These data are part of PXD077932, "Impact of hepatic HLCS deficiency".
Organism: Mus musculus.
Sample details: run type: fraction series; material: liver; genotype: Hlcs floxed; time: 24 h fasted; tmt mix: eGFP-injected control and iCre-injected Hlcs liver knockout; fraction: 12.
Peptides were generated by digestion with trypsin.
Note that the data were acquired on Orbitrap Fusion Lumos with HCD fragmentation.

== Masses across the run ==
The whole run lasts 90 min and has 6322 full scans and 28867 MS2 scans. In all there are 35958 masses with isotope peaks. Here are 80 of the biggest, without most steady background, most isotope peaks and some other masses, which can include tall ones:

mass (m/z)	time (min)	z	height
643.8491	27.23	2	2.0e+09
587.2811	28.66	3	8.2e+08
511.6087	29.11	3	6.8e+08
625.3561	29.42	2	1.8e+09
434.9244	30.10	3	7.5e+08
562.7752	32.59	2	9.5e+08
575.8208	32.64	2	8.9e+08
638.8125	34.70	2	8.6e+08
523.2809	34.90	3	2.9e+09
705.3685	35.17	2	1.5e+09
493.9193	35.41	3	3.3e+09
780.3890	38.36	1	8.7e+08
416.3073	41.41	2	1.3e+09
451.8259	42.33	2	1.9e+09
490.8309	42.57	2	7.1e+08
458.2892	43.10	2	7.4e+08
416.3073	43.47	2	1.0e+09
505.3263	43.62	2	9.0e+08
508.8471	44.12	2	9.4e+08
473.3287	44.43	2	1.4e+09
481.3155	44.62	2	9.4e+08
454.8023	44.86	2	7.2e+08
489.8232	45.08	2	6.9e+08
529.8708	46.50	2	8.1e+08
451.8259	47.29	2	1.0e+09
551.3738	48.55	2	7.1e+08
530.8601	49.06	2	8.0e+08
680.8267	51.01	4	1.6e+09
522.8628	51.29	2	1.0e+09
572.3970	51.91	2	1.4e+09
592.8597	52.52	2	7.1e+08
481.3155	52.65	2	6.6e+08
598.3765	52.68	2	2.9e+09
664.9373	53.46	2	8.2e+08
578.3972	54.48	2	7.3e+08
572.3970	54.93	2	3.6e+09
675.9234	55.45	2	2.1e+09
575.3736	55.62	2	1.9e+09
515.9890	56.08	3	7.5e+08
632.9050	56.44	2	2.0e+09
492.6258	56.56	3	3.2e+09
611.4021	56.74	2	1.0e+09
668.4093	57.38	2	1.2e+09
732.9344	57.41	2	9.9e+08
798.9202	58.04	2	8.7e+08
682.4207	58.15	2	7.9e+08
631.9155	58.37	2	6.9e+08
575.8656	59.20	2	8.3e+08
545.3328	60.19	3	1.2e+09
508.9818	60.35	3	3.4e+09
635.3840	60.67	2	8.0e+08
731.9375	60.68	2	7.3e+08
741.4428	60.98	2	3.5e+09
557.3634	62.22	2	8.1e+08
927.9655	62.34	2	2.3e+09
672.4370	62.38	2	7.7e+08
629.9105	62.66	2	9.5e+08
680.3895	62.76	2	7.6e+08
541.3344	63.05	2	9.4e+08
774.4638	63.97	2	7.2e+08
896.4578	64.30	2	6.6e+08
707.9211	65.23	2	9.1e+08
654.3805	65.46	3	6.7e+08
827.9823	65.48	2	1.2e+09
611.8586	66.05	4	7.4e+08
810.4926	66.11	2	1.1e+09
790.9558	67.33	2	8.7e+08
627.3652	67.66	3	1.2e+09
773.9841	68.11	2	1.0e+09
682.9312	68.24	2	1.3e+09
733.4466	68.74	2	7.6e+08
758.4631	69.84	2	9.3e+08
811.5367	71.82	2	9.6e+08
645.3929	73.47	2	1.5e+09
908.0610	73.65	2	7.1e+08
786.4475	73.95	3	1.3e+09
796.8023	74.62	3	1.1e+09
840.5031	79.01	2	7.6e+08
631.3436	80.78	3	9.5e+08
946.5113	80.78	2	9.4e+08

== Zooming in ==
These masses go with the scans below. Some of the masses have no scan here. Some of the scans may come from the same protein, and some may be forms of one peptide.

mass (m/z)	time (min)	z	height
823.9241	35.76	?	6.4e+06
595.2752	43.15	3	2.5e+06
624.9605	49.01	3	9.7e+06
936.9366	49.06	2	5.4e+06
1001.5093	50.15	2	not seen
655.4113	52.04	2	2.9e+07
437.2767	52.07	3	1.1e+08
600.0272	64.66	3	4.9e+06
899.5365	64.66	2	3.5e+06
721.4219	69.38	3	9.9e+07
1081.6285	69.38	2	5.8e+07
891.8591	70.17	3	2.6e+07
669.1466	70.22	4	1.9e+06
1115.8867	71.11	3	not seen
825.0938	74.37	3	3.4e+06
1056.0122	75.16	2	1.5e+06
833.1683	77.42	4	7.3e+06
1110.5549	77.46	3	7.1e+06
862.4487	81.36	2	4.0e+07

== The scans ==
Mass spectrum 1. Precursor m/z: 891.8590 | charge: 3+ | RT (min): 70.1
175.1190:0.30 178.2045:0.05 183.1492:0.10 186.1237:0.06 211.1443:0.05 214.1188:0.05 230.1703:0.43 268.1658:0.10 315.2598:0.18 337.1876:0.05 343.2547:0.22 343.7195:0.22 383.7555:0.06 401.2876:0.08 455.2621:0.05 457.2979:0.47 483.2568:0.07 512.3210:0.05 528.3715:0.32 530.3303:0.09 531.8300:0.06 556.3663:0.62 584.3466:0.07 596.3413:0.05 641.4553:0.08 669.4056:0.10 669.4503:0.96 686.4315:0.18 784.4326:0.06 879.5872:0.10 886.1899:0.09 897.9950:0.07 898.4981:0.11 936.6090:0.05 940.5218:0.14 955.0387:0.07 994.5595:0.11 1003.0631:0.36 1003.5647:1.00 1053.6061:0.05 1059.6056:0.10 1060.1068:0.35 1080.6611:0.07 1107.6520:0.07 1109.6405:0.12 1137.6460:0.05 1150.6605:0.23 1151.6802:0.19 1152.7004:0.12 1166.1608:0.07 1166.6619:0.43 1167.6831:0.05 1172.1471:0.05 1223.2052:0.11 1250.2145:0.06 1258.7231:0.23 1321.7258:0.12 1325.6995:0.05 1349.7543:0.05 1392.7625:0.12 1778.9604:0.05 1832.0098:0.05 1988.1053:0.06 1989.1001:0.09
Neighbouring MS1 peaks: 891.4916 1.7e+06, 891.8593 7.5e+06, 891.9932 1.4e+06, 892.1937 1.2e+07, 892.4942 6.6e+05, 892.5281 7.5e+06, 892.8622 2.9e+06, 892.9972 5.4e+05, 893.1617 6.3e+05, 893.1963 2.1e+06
Possible peptides:
* [TMT6plex]-INVLPLGSGAIAGNPLGVDRELLR [99%]
Marked peaks: 175.12 y1 | 183.15 internal LP-28 | 186.12 internal NV-28 | 211.14 internal LP | 214.12 internal NV | 230.17 tag ion | 268.17 internal PLG | 315.26 a1 | 343.25 b1 | 343.72 y5^2 | 401.29 y3 | 457.30 b2 | 483.26 internal PLGSGA | 512.32 y4-18 | 528.37 a3 | 530.33 y4 | 556.37 b3 | 584.35 y10^2 | 641.46 a4 | 669.41 y5-17 | 669.45 b4 | 686.43 y5 | 784.43 y6-17 | 879.59 b6 | 886.19 parent-17^3 | 898.00 y18^2 | 898.50 y18^2 13C | 936.61 b7 | 940.52 y8-17 | 994.56 y20-17^2 | 1003.06 y20^2 | 1053.61 y9-17 | 1059.61 y21^2 | 1080.66 b9 | 1150.66 y10-17 | 1166.16 y23^2 | 1167.68 y10 | 1321.73 y12-17 | 1392.76 y13-17

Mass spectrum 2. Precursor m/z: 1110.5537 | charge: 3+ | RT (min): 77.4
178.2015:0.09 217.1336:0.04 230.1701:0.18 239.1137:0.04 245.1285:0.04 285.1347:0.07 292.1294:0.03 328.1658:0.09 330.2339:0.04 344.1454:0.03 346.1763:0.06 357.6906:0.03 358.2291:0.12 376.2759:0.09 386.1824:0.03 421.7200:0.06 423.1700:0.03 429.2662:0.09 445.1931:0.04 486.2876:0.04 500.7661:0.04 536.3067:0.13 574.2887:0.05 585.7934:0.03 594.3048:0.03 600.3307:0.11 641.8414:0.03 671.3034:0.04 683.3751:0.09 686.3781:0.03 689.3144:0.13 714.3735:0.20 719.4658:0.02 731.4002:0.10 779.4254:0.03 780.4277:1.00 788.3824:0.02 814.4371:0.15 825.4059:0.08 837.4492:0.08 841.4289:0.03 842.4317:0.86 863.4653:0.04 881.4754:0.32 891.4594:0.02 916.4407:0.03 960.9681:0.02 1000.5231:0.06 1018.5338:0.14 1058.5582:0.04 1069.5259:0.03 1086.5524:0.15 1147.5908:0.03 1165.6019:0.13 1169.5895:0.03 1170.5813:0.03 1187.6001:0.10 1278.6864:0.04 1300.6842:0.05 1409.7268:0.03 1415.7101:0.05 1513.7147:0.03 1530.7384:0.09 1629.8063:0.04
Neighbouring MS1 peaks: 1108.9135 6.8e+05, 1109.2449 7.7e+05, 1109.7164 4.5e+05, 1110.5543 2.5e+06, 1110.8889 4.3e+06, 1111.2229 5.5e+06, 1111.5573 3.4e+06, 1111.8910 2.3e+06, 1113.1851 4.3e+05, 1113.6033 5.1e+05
Possible peptides:
* [TMT6plex]-QAGNNQPFTLDDVQYMIFHTPFC[Carbamidomethyl]K[TMT6plex] [99%]
Marked peaks: 217.13 internal PF-28 | 230.17 tag ion | 239.11 internal HT | 245.13 internal PF | 285.13 internal FH | 292.13 internal QY | 328.17 internal PFT-18 | 330.23 a1 | 344.15 internal LDD | 346.18 internal PFT | 358.23 b1 | 376.28 y1 | 386.18 internal FHT | 423.17 internal QYM | 429.27 b2 | 445.19 internal TLDD | 486.29 b3 | 500.77 y6-18^2 | 536.31 y2 | 574.29 internal PFTLD | 600.33 b4 | 683.38 y3 | 686.38 a5 | 689.31 internal PFTLDD | 714.37 b5 | 780.43 y4 | 814.44 a6 | 825.41 b6-17 | 842.43 b6 | 863.47 y5-18 | 881.48 y5 | 891.46 y12-18^2 | 1000.52 y6-18 | 1018.53 y6 | 1058.56 a8 | 1069.53 b8-17 | 1086.55 b8 | 1147.59 y7-18 | 1165.60 y7 | 1169.59 b9-18 | 1170.58 b9-17 | 1187.60 b9 | 1278.69 y8 | 1300.68 b10 | 1409.73 y9 | 1415.71 b11 | 1513.71 b12-17 | 1530.74 b12 | 1629.81 b13

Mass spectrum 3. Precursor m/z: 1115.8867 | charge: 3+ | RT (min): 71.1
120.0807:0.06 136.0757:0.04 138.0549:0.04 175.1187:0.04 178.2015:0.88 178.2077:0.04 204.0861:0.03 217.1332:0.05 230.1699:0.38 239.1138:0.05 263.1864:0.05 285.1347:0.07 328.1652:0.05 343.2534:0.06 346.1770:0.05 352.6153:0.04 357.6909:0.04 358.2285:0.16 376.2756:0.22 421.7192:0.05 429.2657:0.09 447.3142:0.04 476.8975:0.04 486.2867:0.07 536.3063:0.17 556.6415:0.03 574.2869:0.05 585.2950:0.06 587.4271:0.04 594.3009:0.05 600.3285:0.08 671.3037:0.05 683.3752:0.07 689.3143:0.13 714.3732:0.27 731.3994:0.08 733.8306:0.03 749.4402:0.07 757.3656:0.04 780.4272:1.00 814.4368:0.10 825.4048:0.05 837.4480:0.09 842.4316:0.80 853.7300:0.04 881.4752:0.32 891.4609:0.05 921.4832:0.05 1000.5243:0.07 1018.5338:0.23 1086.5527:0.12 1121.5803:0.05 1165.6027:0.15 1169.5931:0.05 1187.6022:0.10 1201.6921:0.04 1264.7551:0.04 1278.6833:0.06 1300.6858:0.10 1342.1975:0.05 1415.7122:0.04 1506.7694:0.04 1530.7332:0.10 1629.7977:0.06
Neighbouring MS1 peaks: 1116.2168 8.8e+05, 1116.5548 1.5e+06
Against scan 2, this peptide measures about 16.00 Da heavier. The peaks in common include that scan's y1, y2, y3, y4, y5, y6, y7 and y8.
Possible peptides:
* [TMT6plex]-QAGNNQPFTLDDVQYM[Oxidation]IFHTPFC[Carbamidomethyl]K[TMT6plex] [99%]
Marked peaks: 120.08 immonium F | 136.08 immonium Y | 230.17 tag ion | 239.11 internal HT | 285.13 internal FH | 328.17 internal PFT-18 | 346.18 internal PFT | 358.23 b1 | 376.28 y1 | 429.27 b2 | 486.29 b3 | 536.31 y2 | 574.29 internal PFTLD | 600.33 b4 | 683.38 y3 | 689.31 internal PFTLDD | 714.37 b5 | 780.43 y4 | 814.44 a6 | 825.40 b6-17 | 842.43 b6 | 881.48 y5 | 1000.52 y6-18 | 1018.53 y6 | 1086.55 b8 | 1165.60 y7 | 1169.59 b9-18 | 1187.60 b9 | 1278.68 y8 | 1300.69 b10 | 1415.71 b11 | 1530.73 b12 | 1629.80 b13

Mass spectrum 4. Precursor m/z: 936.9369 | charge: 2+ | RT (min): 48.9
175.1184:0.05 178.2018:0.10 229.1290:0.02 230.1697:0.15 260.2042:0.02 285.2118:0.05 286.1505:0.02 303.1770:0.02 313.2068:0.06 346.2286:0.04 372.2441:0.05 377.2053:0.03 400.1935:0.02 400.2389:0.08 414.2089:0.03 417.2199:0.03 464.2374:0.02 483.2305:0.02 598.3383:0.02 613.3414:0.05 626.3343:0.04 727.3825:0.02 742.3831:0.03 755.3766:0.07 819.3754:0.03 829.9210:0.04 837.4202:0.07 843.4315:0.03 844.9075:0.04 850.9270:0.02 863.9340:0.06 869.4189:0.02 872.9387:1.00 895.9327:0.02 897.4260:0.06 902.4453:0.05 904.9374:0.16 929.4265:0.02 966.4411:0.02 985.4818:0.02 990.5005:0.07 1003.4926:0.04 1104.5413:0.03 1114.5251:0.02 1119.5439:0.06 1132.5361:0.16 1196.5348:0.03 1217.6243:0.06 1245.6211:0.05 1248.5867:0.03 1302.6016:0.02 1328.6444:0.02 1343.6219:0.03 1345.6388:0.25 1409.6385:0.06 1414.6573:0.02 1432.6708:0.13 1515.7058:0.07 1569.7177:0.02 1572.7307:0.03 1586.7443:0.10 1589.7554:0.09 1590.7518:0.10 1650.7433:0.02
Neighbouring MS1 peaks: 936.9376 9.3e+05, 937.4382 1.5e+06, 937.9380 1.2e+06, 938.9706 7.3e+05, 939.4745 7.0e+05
Possible peptides:
* [TMT6plex]-M[Oxidation]SPEEFTEIM[Oxidation]NQR [90%]
Marked peaks: 175.12 y1 | 230.17 tag ion | 286.15 y2-17 | 303.18 y2 | 377.21 b1 | 400.19 y3-17 | 400.24 b2-64 | 417.22 y3 | 464.24 b2 | 613.34 y5-64 | 626.33 b4-64 | 742.38 y6-64 | 755.38 b5-64 | 819.38 b5 | 843.43 y7-64 | 902.45 b6-64 | 904.94 parent-64^2 | 966.44 b6 | 990.50 y8-64 | 1003.49 b7-64 | 1119.54 y9-64 | 1132.54 b8-64 | 1196.53 b8 | 1245.62 b9-64 | 1248.59 y10-64 | 1345.64 y11-64 | 1409.64 y11 | 1432.67 y12-64

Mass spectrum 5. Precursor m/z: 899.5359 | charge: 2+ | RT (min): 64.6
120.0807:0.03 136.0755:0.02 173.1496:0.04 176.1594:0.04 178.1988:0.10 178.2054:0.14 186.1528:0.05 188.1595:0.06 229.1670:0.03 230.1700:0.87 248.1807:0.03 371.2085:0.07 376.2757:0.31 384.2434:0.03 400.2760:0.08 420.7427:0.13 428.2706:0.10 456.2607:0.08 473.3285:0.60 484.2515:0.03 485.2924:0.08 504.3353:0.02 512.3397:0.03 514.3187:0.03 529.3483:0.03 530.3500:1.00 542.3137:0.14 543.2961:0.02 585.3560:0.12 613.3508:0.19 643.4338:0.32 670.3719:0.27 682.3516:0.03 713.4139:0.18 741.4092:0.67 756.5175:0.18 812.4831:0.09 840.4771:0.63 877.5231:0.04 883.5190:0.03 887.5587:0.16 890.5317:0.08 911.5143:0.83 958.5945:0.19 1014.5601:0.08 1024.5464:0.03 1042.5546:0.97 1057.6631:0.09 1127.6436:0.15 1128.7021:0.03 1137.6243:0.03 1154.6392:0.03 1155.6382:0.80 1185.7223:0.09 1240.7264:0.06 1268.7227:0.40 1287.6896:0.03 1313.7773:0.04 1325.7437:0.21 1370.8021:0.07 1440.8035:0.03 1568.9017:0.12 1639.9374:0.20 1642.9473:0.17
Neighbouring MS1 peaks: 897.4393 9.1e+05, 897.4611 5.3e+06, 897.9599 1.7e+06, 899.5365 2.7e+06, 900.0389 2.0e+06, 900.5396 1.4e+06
Possible peptides:
* [TMT6plex]-PTGGAGAVAMLIGPK[TMT6plex] [99%]
Marked peaks: 230.17 tag ion | 376.28 y1 | 400.28 a2 | 428.27 b2 | 473.33 y2 | 485.29 b3 | 512.34 y3-18 | 514.32 a4 | 530.35 y3 | 542.31 b4 | 585.36 a5 | 613.35 b5 | 643.43 y4 | 670.37 b6 | 713.41 a7 | 741.41 b7 | 756.52 y5 | 812.48 a8 | 840.48 b8 | 883.52 a9 | 887.56 y6 | 890.53 parent-18^2 | 911.51 b9 | 958.59 y7 | 1014.56 a10 | 1024.55 b10-18 | 1042.55 b10 | 1057.66 y8 | 1127.64 a11 | 1128.70 y9 | 1137.62 b11-18 | 1155.64 b11 | 1185.72 y10 | 1240.73 a12 | 1268.72 b12 | 1313.78 y12 | 1325.74 b13 | 1370.80 y13

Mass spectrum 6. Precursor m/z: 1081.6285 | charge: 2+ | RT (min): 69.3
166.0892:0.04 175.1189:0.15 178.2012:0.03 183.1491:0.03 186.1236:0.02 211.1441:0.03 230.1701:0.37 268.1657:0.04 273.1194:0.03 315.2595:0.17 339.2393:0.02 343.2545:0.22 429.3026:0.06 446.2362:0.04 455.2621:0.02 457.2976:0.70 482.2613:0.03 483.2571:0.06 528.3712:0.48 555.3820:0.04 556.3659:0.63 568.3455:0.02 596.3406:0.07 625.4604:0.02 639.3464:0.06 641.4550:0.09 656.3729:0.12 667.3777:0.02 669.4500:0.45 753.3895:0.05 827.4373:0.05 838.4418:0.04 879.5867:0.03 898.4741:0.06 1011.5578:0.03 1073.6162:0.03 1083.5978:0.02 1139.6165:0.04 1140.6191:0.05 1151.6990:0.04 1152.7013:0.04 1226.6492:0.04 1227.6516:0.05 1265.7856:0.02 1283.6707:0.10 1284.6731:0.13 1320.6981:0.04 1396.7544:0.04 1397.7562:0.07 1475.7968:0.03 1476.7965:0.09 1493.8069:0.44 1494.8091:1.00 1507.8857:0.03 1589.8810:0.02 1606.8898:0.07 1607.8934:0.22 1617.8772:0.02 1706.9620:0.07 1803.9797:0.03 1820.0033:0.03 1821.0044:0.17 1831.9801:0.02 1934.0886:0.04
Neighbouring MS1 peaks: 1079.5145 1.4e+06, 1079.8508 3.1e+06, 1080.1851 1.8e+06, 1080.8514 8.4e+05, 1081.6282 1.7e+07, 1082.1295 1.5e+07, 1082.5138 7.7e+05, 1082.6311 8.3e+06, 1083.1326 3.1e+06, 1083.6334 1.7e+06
Against scan 1, the neutral mass is about 511.31 Da lighter. The peaks in common include scan 1's b1, b2, b3, b4, b6 and y1. Moved by the same mass: scan 1's y10 to 656.37 (y6 here).
Possible peptides:
* [TMT6plex]-INVLPLGSGAIAGNPLGVDR [99%]
Marked peaks: 175.12 y1 | 183.15 internal LP-28 | 211.14 internal LP | 230.17 tag ion | 268.17 internal PLG | 273.12 y2-17 | 315.26 a1 | 343.25 b1 | 429.30 a2 | 446.24 y4 | 457.30 b2 | 482.26 internal PLGVD | 483.26 internal PLGSGA | 528.37 a3 | 556.37 b3 | 639.35 y6-17 | 641.46 a4 | 656.37 y6 | 669.45 b4 | 753.39 y7-17 | 827.44 y8 | 879.59 b6 | 898.47 y9 | 1011.56 y10 | 1139.62 y12 | 1140.62 y12 13C | 1151.70 b10 | 1152.70 b10 13C | 1226.65 y13 | 1227.65 y13 13C | 1283.67 y14 | 1284.67 y14 13C | 1396.75 y15 | 1397.76 y15 13C | 1475.80 y16-18 | 1493.81 y16 | 1606.89 y17 | 1820.00 y19

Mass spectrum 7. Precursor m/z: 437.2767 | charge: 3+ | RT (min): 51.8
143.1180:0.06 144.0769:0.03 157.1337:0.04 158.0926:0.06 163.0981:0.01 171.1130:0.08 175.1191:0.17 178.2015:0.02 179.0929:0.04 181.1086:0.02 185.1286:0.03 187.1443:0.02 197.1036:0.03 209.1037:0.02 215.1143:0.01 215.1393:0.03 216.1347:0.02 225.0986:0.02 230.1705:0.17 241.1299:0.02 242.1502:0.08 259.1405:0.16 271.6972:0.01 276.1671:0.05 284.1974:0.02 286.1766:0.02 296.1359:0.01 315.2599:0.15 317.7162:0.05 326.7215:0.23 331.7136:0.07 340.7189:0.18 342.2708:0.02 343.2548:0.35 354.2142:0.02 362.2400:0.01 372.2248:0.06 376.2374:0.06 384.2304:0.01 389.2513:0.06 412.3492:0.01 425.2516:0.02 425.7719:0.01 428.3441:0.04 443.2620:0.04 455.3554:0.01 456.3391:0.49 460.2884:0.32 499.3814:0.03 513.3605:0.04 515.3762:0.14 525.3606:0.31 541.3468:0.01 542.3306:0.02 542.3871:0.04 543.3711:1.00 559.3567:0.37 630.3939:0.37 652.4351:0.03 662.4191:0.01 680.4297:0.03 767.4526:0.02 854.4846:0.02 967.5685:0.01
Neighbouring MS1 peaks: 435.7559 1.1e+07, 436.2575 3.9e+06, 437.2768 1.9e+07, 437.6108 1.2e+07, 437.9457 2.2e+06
Possible peptides:
* [TMT6plex]-ILSHAVALTR [99%]
Marked peaks: 143.12 internal AV-28 | 157.13 internal AL-28 | 158.09 y1-17 | 171.11 internal AV | 175.12 y1 | 181.11 internal HA-28 | 185.13 internal AL | 187.14 internal LT-28 | 197.10 internal SH-28 | 209.10 internal HA | 215.14 internal LT | 225.10 internal SH | 230.17 tag ion | 242.15 internal AVA | 259.14 y2-17 | 276.17 y2 | 284.20 internal VAL | 286.18 internal ALT | 296.14 internal SHA | 315.26 a1 | 331.71 b4-18^2 | 340.72 b4^2 | 343.25 b1 | 372.22 y3-17 | 376.24 b5^2 | 384.23 y7^2 | 389.25 y3 | 425.77 b6^2 | 428.34 a2 | 443.26 y4-17 | 456.34 b2 | 460.29 y4 | 515.38 a3 | 525.36 b3-18 | 541.35 y5-18 | 542.33 y5-17 | 543.37 b3 | 559.36 y5 | 630.39 y6 | 652.44 a4 | 662.42 b4-18 | 680.43 b4 | 767.45 y7 | 854.48 y8 | 967.57 y9

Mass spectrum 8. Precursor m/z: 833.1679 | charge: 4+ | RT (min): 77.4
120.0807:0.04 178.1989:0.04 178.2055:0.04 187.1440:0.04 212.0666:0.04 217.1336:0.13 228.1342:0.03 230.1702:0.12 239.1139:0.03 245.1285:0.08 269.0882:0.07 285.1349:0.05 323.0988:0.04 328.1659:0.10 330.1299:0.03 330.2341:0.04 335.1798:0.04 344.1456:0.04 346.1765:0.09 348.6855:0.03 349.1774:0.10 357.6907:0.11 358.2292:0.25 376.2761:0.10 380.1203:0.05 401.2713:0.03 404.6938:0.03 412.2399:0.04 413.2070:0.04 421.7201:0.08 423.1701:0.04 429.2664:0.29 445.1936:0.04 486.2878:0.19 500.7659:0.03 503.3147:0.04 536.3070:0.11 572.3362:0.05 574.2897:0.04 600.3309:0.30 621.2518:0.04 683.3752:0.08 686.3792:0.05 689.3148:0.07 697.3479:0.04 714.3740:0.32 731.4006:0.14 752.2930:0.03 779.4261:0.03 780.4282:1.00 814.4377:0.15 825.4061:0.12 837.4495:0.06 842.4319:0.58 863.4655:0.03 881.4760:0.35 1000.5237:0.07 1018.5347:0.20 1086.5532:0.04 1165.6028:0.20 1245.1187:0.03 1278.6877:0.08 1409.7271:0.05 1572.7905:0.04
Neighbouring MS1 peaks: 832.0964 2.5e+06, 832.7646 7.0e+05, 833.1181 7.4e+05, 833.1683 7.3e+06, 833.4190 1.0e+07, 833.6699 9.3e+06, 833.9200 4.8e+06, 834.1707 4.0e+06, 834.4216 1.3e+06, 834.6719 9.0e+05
Same neutral mass as scan 2, in a different charge state and at about the same time. Shared peaks include that scan's y2, y3, y4, y5, y6, y7, y8 and y9.
Possible peptides:
* [TMT6plex]-QAGNNQPFTLDDVQYMIFHTPFC[Carbamidomethyl]K[TMT6plex] [99%]
Marked peaks: 120.08 immonium F | 217.13 internal PF-28 | 228.13 internal VQ | 230.17 tag ion | 239.11 internal HT | 245.13 internal PF | 285.13 internal FH | 328.17 internal PFT-18 | 330.13 internal DDV | 330.23 a1 | 344.15 internal LDD | 346.18 internal PFT | 358.23 b1 | 376.28 y1 | 401.27 a2 | 412.24 b2-17 | 423.17 internal QYM | 429.27 b2 | 445.19 internal TLDD | 486.29 b3 | 500.77 y6-18^2 | 536.31 y2 | 572.34 a4 | 574.29 internal PFTLD | 600.33 b4 | 683.38 y3 | 686.38 a5 | 689.31 internal PFTLDD | 697.35 b5-17 | 714.37 b5 | 780.43 y4 | 814.44 a6 | 825.41 b6-17 | 842.43 b6 | 863.47 y5-18 | 881.48 y5 | 1000.52 y6-18 | 1018.53 y6 | 1086.55 b8 | 1165.60 y7 | 1278.69 y8 | 1409.73 y9 | 1572.79 y10

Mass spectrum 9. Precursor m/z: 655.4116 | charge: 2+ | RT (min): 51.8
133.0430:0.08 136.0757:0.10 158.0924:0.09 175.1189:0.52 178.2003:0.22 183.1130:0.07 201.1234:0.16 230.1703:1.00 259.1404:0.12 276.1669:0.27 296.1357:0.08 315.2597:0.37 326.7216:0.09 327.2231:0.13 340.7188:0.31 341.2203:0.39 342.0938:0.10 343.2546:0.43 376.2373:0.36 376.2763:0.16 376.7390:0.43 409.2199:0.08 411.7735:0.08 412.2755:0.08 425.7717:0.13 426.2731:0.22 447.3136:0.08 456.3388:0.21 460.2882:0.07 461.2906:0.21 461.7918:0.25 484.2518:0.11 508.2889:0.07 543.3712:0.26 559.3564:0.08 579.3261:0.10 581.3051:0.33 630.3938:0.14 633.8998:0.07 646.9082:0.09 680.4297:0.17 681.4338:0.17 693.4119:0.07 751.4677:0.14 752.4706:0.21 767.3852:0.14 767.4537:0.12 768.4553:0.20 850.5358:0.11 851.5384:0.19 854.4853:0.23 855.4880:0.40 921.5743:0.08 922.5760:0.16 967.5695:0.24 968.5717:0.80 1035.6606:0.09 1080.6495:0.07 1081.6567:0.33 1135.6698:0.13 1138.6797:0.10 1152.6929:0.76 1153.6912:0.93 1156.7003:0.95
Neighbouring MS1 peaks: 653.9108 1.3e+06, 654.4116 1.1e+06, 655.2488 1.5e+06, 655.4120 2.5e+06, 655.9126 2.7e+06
Same neutral mass as scan 7, at another charge and at about the same time. The peaks in common include that scan's y1, y2, y4, y5, y6, y7, y8 and y9.
Possible peptides:
* [TMT6plex]-ILSHAVALTR [99%]
Marked peaks: 158.09 y1-17 | 175.12 y1 | 230.17 tag ion | 259.14 y2-17 | 276.17 y2 | 296.14 internal SHA | 315.26 a1 | 343.25 b1 | 376.24 b5^2 | 409.22 internal LSHA | 425.77 b6^2 | 456.34 b2 | 460.29 y4 | 461.29 b7^2 | 543.37 b3 | 559.36 y5 | 630.39 y6 | 680.43 b4 | 751.47 b5 | 767.45 y7 | 850.54 b6 | 854.49 y8 | 921.57 b7 | 967.57 y9

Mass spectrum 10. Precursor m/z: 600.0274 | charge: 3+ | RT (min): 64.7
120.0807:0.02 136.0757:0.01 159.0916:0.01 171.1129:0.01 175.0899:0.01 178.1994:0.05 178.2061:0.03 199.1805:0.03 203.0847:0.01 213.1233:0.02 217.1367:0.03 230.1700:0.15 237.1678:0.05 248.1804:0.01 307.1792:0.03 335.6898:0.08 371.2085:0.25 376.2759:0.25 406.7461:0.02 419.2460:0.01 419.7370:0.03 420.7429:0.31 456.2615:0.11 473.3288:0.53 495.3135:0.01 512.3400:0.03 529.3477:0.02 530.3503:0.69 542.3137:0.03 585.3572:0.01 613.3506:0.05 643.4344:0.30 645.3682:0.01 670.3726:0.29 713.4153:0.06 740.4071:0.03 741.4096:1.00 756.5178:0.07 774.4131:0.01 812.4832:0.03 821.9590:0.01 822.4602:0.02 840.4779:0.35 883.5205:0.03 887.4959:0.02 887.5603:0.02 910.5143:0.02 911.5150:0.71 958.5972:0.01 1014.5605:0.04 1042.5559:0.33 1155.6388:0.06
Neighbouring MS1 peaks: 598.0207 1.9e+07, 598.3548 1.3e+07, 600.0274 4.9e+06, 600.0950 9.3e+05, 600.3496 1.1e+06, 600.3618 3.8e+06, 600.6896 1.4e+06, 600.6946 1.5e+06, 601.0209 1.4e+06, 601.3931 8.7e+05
The same neutral mass as scan 5, at another charge and at about the same time. Recurring here: that scan's b11, y1, y2, y3, y4, y5, y6 and y7.
Possible peptides:
* [TMT6plex]-PTGGAGAVAMLIGPK[TMT6plex] [99%]
Marked peaks: 171.11 internal AV | 175.09 internal AM-28 | 203.08 internal AM | 230.17 tag ion | 237.17 y2^2 | 376.28 y1 | 473.33 y2 | 512.34 y3-18 | 530.35 y3 | 542.31 b4 | 585.36 a5 | 613.35 b5 | 643.43 y4 | 670.37 b6 | 713.42 a7 | 741.41 b7 | 756.52 y5 | 812.48 a8 | 822.46 b8-18 | 840.48 b8 | 883.52 a9 | 887.56 y6 | 911.52 b9 | 958.60 y7 | 1014.56 a10 | 1042.56 b10 | 1155.64 b11

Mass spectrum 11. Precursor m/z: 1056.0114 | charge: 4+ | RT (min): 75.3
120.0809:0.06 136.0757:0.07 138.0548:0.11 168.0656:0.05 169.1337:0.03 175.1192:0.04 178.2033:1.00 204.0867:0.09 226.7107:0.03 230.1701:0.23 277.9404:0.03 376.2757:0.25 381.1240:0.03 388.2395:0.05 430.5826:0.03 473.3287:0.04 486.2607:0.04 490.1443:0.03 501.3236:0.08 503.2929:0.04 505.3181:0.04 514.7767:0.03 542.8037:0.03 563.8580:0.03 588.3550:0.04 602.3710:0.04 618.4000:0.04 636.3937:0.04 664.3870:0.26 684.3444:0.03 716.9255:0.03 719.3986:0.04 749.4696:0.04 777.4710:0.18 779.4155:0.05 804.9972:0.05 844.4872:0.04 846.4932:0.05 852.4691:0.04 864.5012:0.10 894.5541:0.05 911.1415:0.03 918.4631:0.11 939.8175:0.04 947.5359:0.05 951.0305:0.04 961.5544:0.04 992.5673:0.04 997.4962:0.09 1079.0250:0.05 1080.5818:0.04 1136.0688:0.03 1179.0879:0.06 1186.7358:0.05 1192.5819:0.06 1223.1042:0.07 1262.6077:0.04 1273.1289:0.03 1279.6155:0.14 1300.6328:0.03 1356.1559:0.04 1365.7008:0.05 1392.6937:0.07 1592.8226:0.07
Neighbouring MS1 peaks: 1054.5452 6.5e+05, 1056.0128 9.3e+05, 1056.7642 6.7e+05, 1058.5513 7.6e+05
Possible peptides:
* [TMT6plex]-ASLYLSTN[Deamidated]NGNM[Oxidation]YTSSLYGC[Carbamidomethyl]LASLLSHHSAQELAGSR picked at isotope +1 [45%]
* [TMT6plex]-ASLYLSTNN[Deamidated]GNM[Oxidation]YTSSLYGC[Carbamidomethyl]LASLLSHHSAQELAGSR picked at isotope +1 [30%]
* [TMT6plex]-ASLYLSTNNGN[Deamidated]M[Oxidation]YTSSLYGC[Carbamidomethyl]LASLLSHHSAQELAGSR picked at isotope +1 [10%]
Marked peaks, assuming the first: 136.08 immonium Y | 175.12 y1 | 230.17 tag ion | 381.12 internal YGC[Carbamidomethyl] | 388.24 b2 | 473.33 a3 | 501.32 b3 | 503.29 y5 | 636.39 a4 | 664.39 b4 | 777.47 b5 | 846.49 b6-18 | 864.50 b6 | 918.46 y9 | 947.54 b7-18 | 997.50 y19^2 | 1079.03 y20^2 | 1080.58 b8 | 1179.09 y22^2 | 1192.58 y11 | 1273.13 y24^2 | 1279.62 y12 | 1392.69 y13 | 1592.82 y15

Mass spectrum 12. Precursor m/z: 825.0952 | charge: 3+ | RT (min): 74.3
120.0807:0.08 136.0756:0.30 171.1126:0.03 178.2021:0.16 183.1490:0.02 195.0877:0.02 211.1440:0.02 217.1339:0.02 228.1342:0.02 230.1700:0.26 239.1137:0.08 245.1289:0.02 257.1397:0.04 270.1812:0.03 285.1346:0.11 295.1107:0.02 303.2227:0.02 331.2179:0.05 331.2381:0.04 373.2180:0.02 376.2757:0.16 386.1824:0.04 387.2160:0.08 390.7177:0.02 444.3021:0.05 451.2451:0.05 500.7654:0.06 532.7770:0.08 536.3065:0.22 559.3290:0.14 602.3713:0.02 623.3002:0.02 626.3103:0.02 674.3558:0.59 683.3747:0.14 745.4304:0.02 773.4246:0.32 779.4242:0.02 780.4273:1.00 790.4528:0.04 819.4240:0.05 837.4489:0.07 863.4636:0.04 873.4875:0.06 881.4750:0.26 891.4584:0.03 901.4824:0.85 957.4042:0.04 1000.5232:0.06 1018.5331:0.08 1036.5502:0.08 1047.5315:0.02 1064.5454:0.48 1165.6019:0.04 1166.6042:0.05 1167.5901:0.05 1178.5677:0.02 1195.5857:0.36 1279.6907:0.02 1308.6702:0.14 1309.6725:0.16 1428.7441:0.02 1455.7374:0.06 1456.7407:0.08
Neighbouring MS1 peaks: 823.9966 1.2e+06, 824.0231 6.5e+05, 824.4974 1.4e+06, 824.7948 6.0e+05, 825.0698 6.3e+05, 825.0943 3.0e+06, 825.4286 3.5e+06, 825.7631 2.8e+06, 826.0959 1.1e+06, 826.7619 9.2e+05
Compared with scan 2, this peptide measures about 856.38 Da lighter. Recurring here: scan 2's y1, y2, y3, y4, y5, y6 and y7. Shifted by that mass: that scan's b9 to 331.22 (b1 here), b10 to 444.30 (b2 here), b11 to 559.33 (b3 here), b12 to 674.36 (b4 here), b13 to 773.42 (b5 here).
Possible peptides:
* [TMT6plex]-TLDDVQYMIFHTPFC[Carbamidomethyl]K[TMT6plex] [99%]
Marked peaks: 120.08 immonium F | 136.08 immonium Y | 217.13 internal PF-28 | 228.13 internal VQ | 230.17 tag ion | 239.11 internal HT | 245.13 internal PF | 257.14 internal FH-28 | 285.13 internal FH | 295.11 internal YM | 303.22 a1 | 331.22 b1 | 376.28 y1 | 386.18 internal FHT | 390.72 y4^2 | 444.30 b2 | 500.77 y6-18^2 | 536.31 y2 | 559.33 b3 | 674.36 b4 | 683.37 y3 | 745.43 a5 | 773.42 b5 | 780.43 y4 | 819.42 parent-17^3 | 863.46 y5-18 | 873.49 a6 | 881.48 y5 | 891.46 y12-18^2 | 901.48 b6 | 1000.52 y6-18 | 1018.53 y6 | 1036.55 a7 | 1064.55 b7 | 1165.60 y7 | 1166.60 y7 13C | 1167.59 a8 | 1178.57 b8-17 | 1195.59 b8 | 1308.67 b9 | 1309.67 b9 13C | 1455.74 b10 | 1456.74 b10 13C

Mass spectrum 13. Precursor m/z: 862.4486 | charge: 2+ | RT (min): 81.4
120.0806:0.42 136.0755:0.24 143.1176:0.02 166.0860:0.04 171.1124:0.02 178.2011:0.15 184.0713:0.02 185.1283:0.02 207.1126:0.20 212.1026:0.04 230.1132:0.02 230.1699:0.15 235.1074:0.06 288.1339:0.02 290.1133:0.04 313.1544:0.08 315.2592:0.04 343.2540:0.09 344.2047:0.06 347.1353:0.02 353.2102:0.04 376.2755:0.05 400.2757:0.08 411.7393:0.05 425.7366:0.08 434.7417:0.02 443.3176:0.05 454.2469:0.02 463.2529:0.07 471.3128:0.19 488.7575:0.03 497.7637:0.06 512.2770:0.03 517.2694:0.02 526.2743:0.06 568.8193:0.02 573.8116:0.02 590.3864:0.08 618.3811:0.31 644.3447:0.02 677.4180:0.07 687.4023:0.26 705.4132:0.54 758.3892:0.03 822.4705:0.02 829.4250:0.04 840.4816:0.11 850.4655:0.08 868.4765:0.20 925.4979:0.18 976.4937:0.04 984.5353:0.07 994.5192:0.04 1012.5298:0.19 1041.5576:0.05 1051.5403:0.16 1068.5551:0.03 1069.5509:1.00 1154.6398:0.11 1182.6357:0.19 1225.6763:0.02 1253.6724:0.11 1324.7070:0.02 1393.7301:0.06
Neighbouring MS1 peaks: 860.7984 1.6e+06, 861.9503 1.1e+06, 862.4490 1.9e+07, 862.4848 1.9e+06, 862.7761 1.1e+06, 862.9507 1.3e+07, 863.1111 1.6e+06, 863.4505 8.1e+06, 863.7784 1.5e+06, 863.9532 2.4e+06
Possible peptides:
* [TMT6plex]-IGAFSYGSGLAASFF [99%]
Marked peaks: 120.08 immonium F | 136.08 immonium Y | 143.12 internal GL-28 | 166.09 y1 | 171.11 internal GL | 185.13 internal LA | 207.11 internal FS-28 | 212.10 internal AAS-18 | 230.11 internal AAS | 230.17 tag ion | 235.11 internal FS | 313.15 y2 | 315.26 a1 | 343.25 b1 | 400.28 b2 | 443.32 a3 | 471.31 b3 | 590.39 a4 | 618.38 b4 | 677.42 a5 | 687.40 b5-18 | 705.41 b5 | 840.48 a6 | 850.47 b6-18 | 868.48 b6 | 925.50 b7 | 984.54 a8 | 994.52 b8-18 | 1012.53 b8 | 1041.56 a9 | 1051.54 b9-18 | 1069.55 b9 | 1154.64 a10 | 1182.64 b10 | 1225.68 a11 | 1253.67 b11 | 1324.71 b12 | 1393.73 b13-18

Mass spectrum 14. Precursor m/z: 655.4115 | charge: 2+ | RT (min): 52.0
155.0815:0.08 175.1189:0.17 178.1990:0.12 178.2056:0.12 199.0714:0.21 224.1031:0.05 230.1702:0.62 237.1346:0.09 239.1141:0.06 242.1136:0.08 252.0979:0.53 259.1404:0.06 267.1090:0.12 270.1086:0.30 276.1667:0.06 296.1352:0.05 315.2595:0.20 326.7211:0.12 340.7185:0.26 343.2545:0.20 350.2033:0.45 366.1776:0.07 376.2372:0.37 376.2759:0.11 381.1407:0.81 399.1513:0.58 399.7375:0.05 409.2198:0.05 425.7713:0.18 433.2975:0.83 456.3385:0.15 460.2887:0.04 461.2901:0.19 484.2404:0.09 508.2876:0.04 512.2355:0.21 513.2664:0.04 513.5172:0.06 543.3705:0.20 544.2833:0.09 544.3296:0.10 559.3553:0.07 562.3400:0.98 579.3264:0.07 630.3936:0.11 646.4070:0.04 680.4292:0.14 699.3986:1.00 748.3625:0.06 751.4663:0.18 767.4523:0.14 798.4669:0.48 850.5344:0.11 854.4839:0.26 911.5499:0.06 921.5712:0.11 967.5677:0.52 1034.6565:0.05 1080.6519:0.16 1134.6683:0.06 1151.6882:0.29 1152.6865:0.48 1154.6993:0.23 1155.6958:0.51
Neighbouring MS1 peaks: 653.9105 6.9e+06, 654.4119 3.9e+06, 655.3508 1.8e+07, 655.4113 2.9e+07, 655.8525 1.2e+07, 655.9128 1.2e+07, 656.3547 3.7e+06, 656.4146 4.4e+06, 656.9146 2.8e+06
The same neutral mass as scan 7, at another charge and at about the same time. The peaks in common include that scan's y1, y2, y4, y5, y6, y7, y8 and y9.
Possible peptides:
* [TMT6plex]-ILSHAVALTR [99%]
Marked peaks: 175.12 y1 | 230.17 tag ion | 259.14 y2-17 | 276.17 y2 | 296.14 internal SHA | 315.26 a1 | 343.25 b1 | 376.24 b5^2 | 409.22 internal LSHA | 425.77 b6^2 | 456.34 b2 | 460.29 y4 | 461.29 b7^2 | 543.37 b3 | 559.36 y5 | 630.39 y6 | 646.41 parent-18^2 | 680.43 b4 | 751.47 b5 | 767.45 y7 | 850.53 b6 | 854.48 y8 | 921.57 b7 | 967.57 y9 | 1034.66 b8

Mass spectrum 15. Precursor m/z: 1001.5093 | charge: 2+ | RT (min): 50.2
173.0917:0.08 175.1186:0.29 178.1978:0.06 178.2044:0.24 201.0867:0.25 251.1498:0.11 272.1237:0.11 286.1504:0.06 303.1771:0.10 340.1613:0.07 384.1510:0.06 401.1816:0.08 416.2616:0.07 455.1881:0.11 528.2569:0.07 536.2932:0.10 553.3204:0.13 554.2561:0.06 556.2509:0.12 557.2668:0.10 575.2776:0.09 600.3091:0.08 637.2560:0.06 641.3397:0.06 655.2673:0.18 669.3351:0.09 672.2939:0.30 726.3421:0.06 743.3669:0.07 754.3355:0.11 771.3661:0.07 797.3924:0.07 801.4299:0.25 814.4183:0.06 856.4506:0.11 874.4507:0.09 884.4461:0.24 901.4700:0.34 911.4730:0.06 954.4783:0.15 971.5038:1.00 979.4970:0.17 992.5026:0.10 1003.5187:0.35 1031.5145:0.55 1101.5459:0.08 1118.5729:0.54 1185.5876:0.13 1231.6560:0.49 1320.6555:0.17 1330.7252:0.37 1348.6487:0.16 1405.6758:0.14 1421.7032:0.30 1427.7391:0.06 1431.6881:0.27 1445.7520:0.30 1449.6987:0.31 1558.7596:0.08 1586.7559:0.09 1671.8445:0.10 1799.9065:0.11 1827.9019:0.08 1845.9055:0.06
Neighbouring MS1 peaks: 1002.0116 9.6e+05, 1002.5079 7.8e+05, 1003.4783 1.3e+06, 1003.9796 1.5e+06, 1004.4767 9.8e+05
Possible peptides:
* AEAERDVLFPGYTHLQR [99%]
Marked peaks: 173.09 a2 | 175.12 y1 | 201.09 b2 | 251.15 internal HL | 272.12 b3 | 286.15 y2-17 | 303.18 y2 | 416.26 y3 | 536.29 y4-17 | 553.32 y4 | 556.25 internal PGYTH | 557.27 b5 | 655.27 b6-17 | 669.34 internal PGYTHL | 672.29 b6 | 743.37 a7 | 754.34 b7-17 | 771.37 b7 | 801.43 y13^2 | 856.45 a8 | 874.45 y7 | 884.45 b8 | 901.47 y15^2 | 954.48 y8-17 | 971.50 y8 | 992.50 parent-18^2 | 1003.52 a9 | 1031.51 b9 | 1101.55 y9-17 | 1118.57 y9 | 1185.59 b11 | 1231.66 y10 | 1320.66 a12 | 1330.73 y11 | 1348.65 b12 | 1421.70 a13 | 1427.74 y12-18 | 1431.69 b13-18 | 1445.75 y12 | 1449.70 b13 | 1558.76 a14 | 1586.76 b14 | 1799.91 a16 | 1827.90 b16

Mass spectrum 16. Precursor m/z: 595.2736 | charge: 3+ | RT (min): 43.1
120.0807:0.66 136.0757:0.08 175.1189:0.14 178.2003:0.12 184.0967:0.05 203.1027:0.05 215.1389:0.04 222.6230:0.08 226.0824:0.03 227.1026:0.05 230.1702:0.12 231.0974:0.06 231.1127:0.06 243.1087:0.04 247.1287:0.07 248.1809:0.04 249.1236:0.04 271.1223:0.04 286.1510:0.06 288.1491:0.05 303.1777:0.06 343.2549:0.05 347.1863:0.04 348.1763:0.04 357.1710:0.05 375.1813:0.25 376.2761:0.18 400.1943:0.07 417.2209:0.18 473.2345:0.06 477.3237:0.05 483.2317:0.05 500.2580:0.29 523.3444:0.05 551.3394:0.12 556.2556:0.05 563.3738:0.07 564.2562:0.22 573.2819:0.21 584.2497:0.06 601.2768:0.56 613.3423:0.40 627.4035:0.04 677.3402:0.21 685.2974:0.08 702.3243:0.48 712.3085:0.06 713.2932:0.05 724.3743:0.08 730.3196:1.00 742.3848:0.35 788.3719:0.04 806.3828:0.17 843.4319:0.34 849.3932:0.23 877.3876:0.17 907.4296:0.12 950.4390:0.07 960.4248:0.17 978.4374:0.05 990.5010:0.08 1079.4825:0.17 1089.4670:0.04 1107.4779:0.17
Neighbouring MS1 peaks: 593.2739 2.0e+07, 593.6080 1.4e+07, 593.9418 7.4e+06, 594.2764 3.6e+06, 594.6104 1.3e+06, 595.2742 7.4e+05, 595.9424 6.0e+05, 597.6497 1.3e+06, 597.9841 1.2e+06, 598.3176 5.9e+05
Against scan 4, this peptide measures about 89.06 Da lighter. The peaks in common include scan 4's y1, y2 and y3. Shifted by that mass: that scan's b1 to 288.15 (b2 here), b2 to 375.18 (b3 here), b5 to 730.32 (b6 here), b6 to 877.39 (b7 here), b8 to 1107.48 (b9 here).
Possible peptides:
* RMSPEEFTEIM[Oxidation]NQR [99%]
Marked peaks: 120.08 immonium F | 175.12 y1 | 203.10 internal TE-28 | 227.10 internal PE | 231.10 internal TE | 231.11 internal FT-18 | 243.11 internal NQ | 249.12 internal FT | 271.12 b2-17 | 286.15 y2-17 | 288.15 b2 | 303.18 y2 | 347.19 a3 | 357.17 b3-18 | 375.18 b3 | 400.19 y3-17 | 417.22 y3 | 500.26 y4-64 | 564.26 y4 | 573.28 a5 | 584.25 b5-17 | 601.28 b5 | 613.34 y5-64 | 677.34 y5 | 702.32 a6 | 712.31 b6-18 | 713.29 b6-17 | 730.32 b6 | 742.38 y6-64 | 788.37 y6-18 | 806.38 y6 | 843.43 y7-64 | 849.39 a7 | 877.39 b7 | 907.43 y7 | 950.44 a8 | 960.42 b8-18 | 978.44 b8 | 990.50 y8-64 | 1079.48 a9 | 1089.47 b9-18 | 1107.48 b9

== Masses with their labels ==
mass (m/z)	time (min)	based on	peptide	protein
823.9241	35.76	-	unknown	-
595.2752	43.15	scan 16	RMSPEEFTEIM[Oxidation]NQR	Hmgcs2
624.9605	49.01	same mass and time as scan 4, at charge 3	[TMT6plex]-M[Oxidation]SPEEFTEIM[Oxidation]NQR	Hmgcs2
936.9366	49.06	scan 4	[TMT6plex]-M[Oxidation]SPEEFTEIM[Oxidation]NQR	Hmgcs2
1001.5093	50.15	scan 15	AEAERDVLFPGYTHLQR	Asl
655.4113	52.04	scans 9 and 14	[TMT6plex]-ILSHAVALTR	Asl
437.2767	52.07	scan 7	[TMT6plex]-ILSHAVALTR	Asl
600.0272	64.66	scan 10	[TMT6plex]-PTGGAGAVAMLIGPK[TMT6plex]	Hmgcs2
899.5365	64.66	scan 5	[TMT6plex]-PTGGAGAVAMLIGPK[TMT6plex]	Hmgcs2
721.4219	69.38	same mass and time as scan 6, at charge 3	[TMT6plex]-INVLPLGSGAIAGNPLGVDR	Asl
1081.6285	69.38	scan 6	[TMT6plex]-INVLPLGSGAIAGNPLGVDR	Asl
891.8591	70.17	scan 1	[TMT6plex]-INVLPLGSGAIAGNPLGVDRELLR	Asl
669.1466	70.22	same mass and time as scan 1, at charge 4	[TMT6plex]-INVLPLGSGAIAGNPLGVDRELLR	Asl
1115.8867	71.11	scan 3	[TMT6plex]-QAGNNQPFTLDDVQYM[Oxidation]IFHTPFC[Carbamidomethyl]K[TMT6plex]	Hmgcs2
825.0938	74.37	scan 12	[TMT6plex]-TLDDVQYMIFHTPFC[Carbamidomethyl]K[TMT6plex]	Hmgcs2
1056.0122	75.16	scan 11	[TMT6plex]-ASLYLSTN[Deamidated]NGNM[Oxidation]YTSSLYGC[Carbamidomethyl]LASLLSHHSAQELAGSR picked at isotope +1 (uncertain)	Hmgcs2
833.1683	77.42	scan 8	[TMT6plex]-QAGNNQPFTLDDVQYMIFHTPFC[Carbamidomethyl]K[TMT6plex]	Hmgcs2
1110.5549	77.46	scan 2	[TMT6plex]-QAGNNQPFTLDDVQYMIFHTPFC[Carbamidomethyl]K[TMT6plex]	Hmgcs2
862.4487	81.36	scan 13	[TMT6plex]-IGAFSYGSGLAASFF	Hmgcs2

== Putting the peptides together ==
- Scans 1, 6, 7, 9, 14 and 15: 4 peptides of Argininosuccinate lyase (Asl, Q91YI0). These scans cover residues 147-163, 173-182 and 194-217 of its 464 residues.
- Scans 2, 3, 4, 5, 8, 10, 11, 12, 13 and 16: 7 peptides of Hydroxymethylglutaryl-CoA synthase, mitochondrial (Hmgcs2, P54869). These scans cover residues 207-221, 283-306, 370-421 and 454-467 of its 508 residues.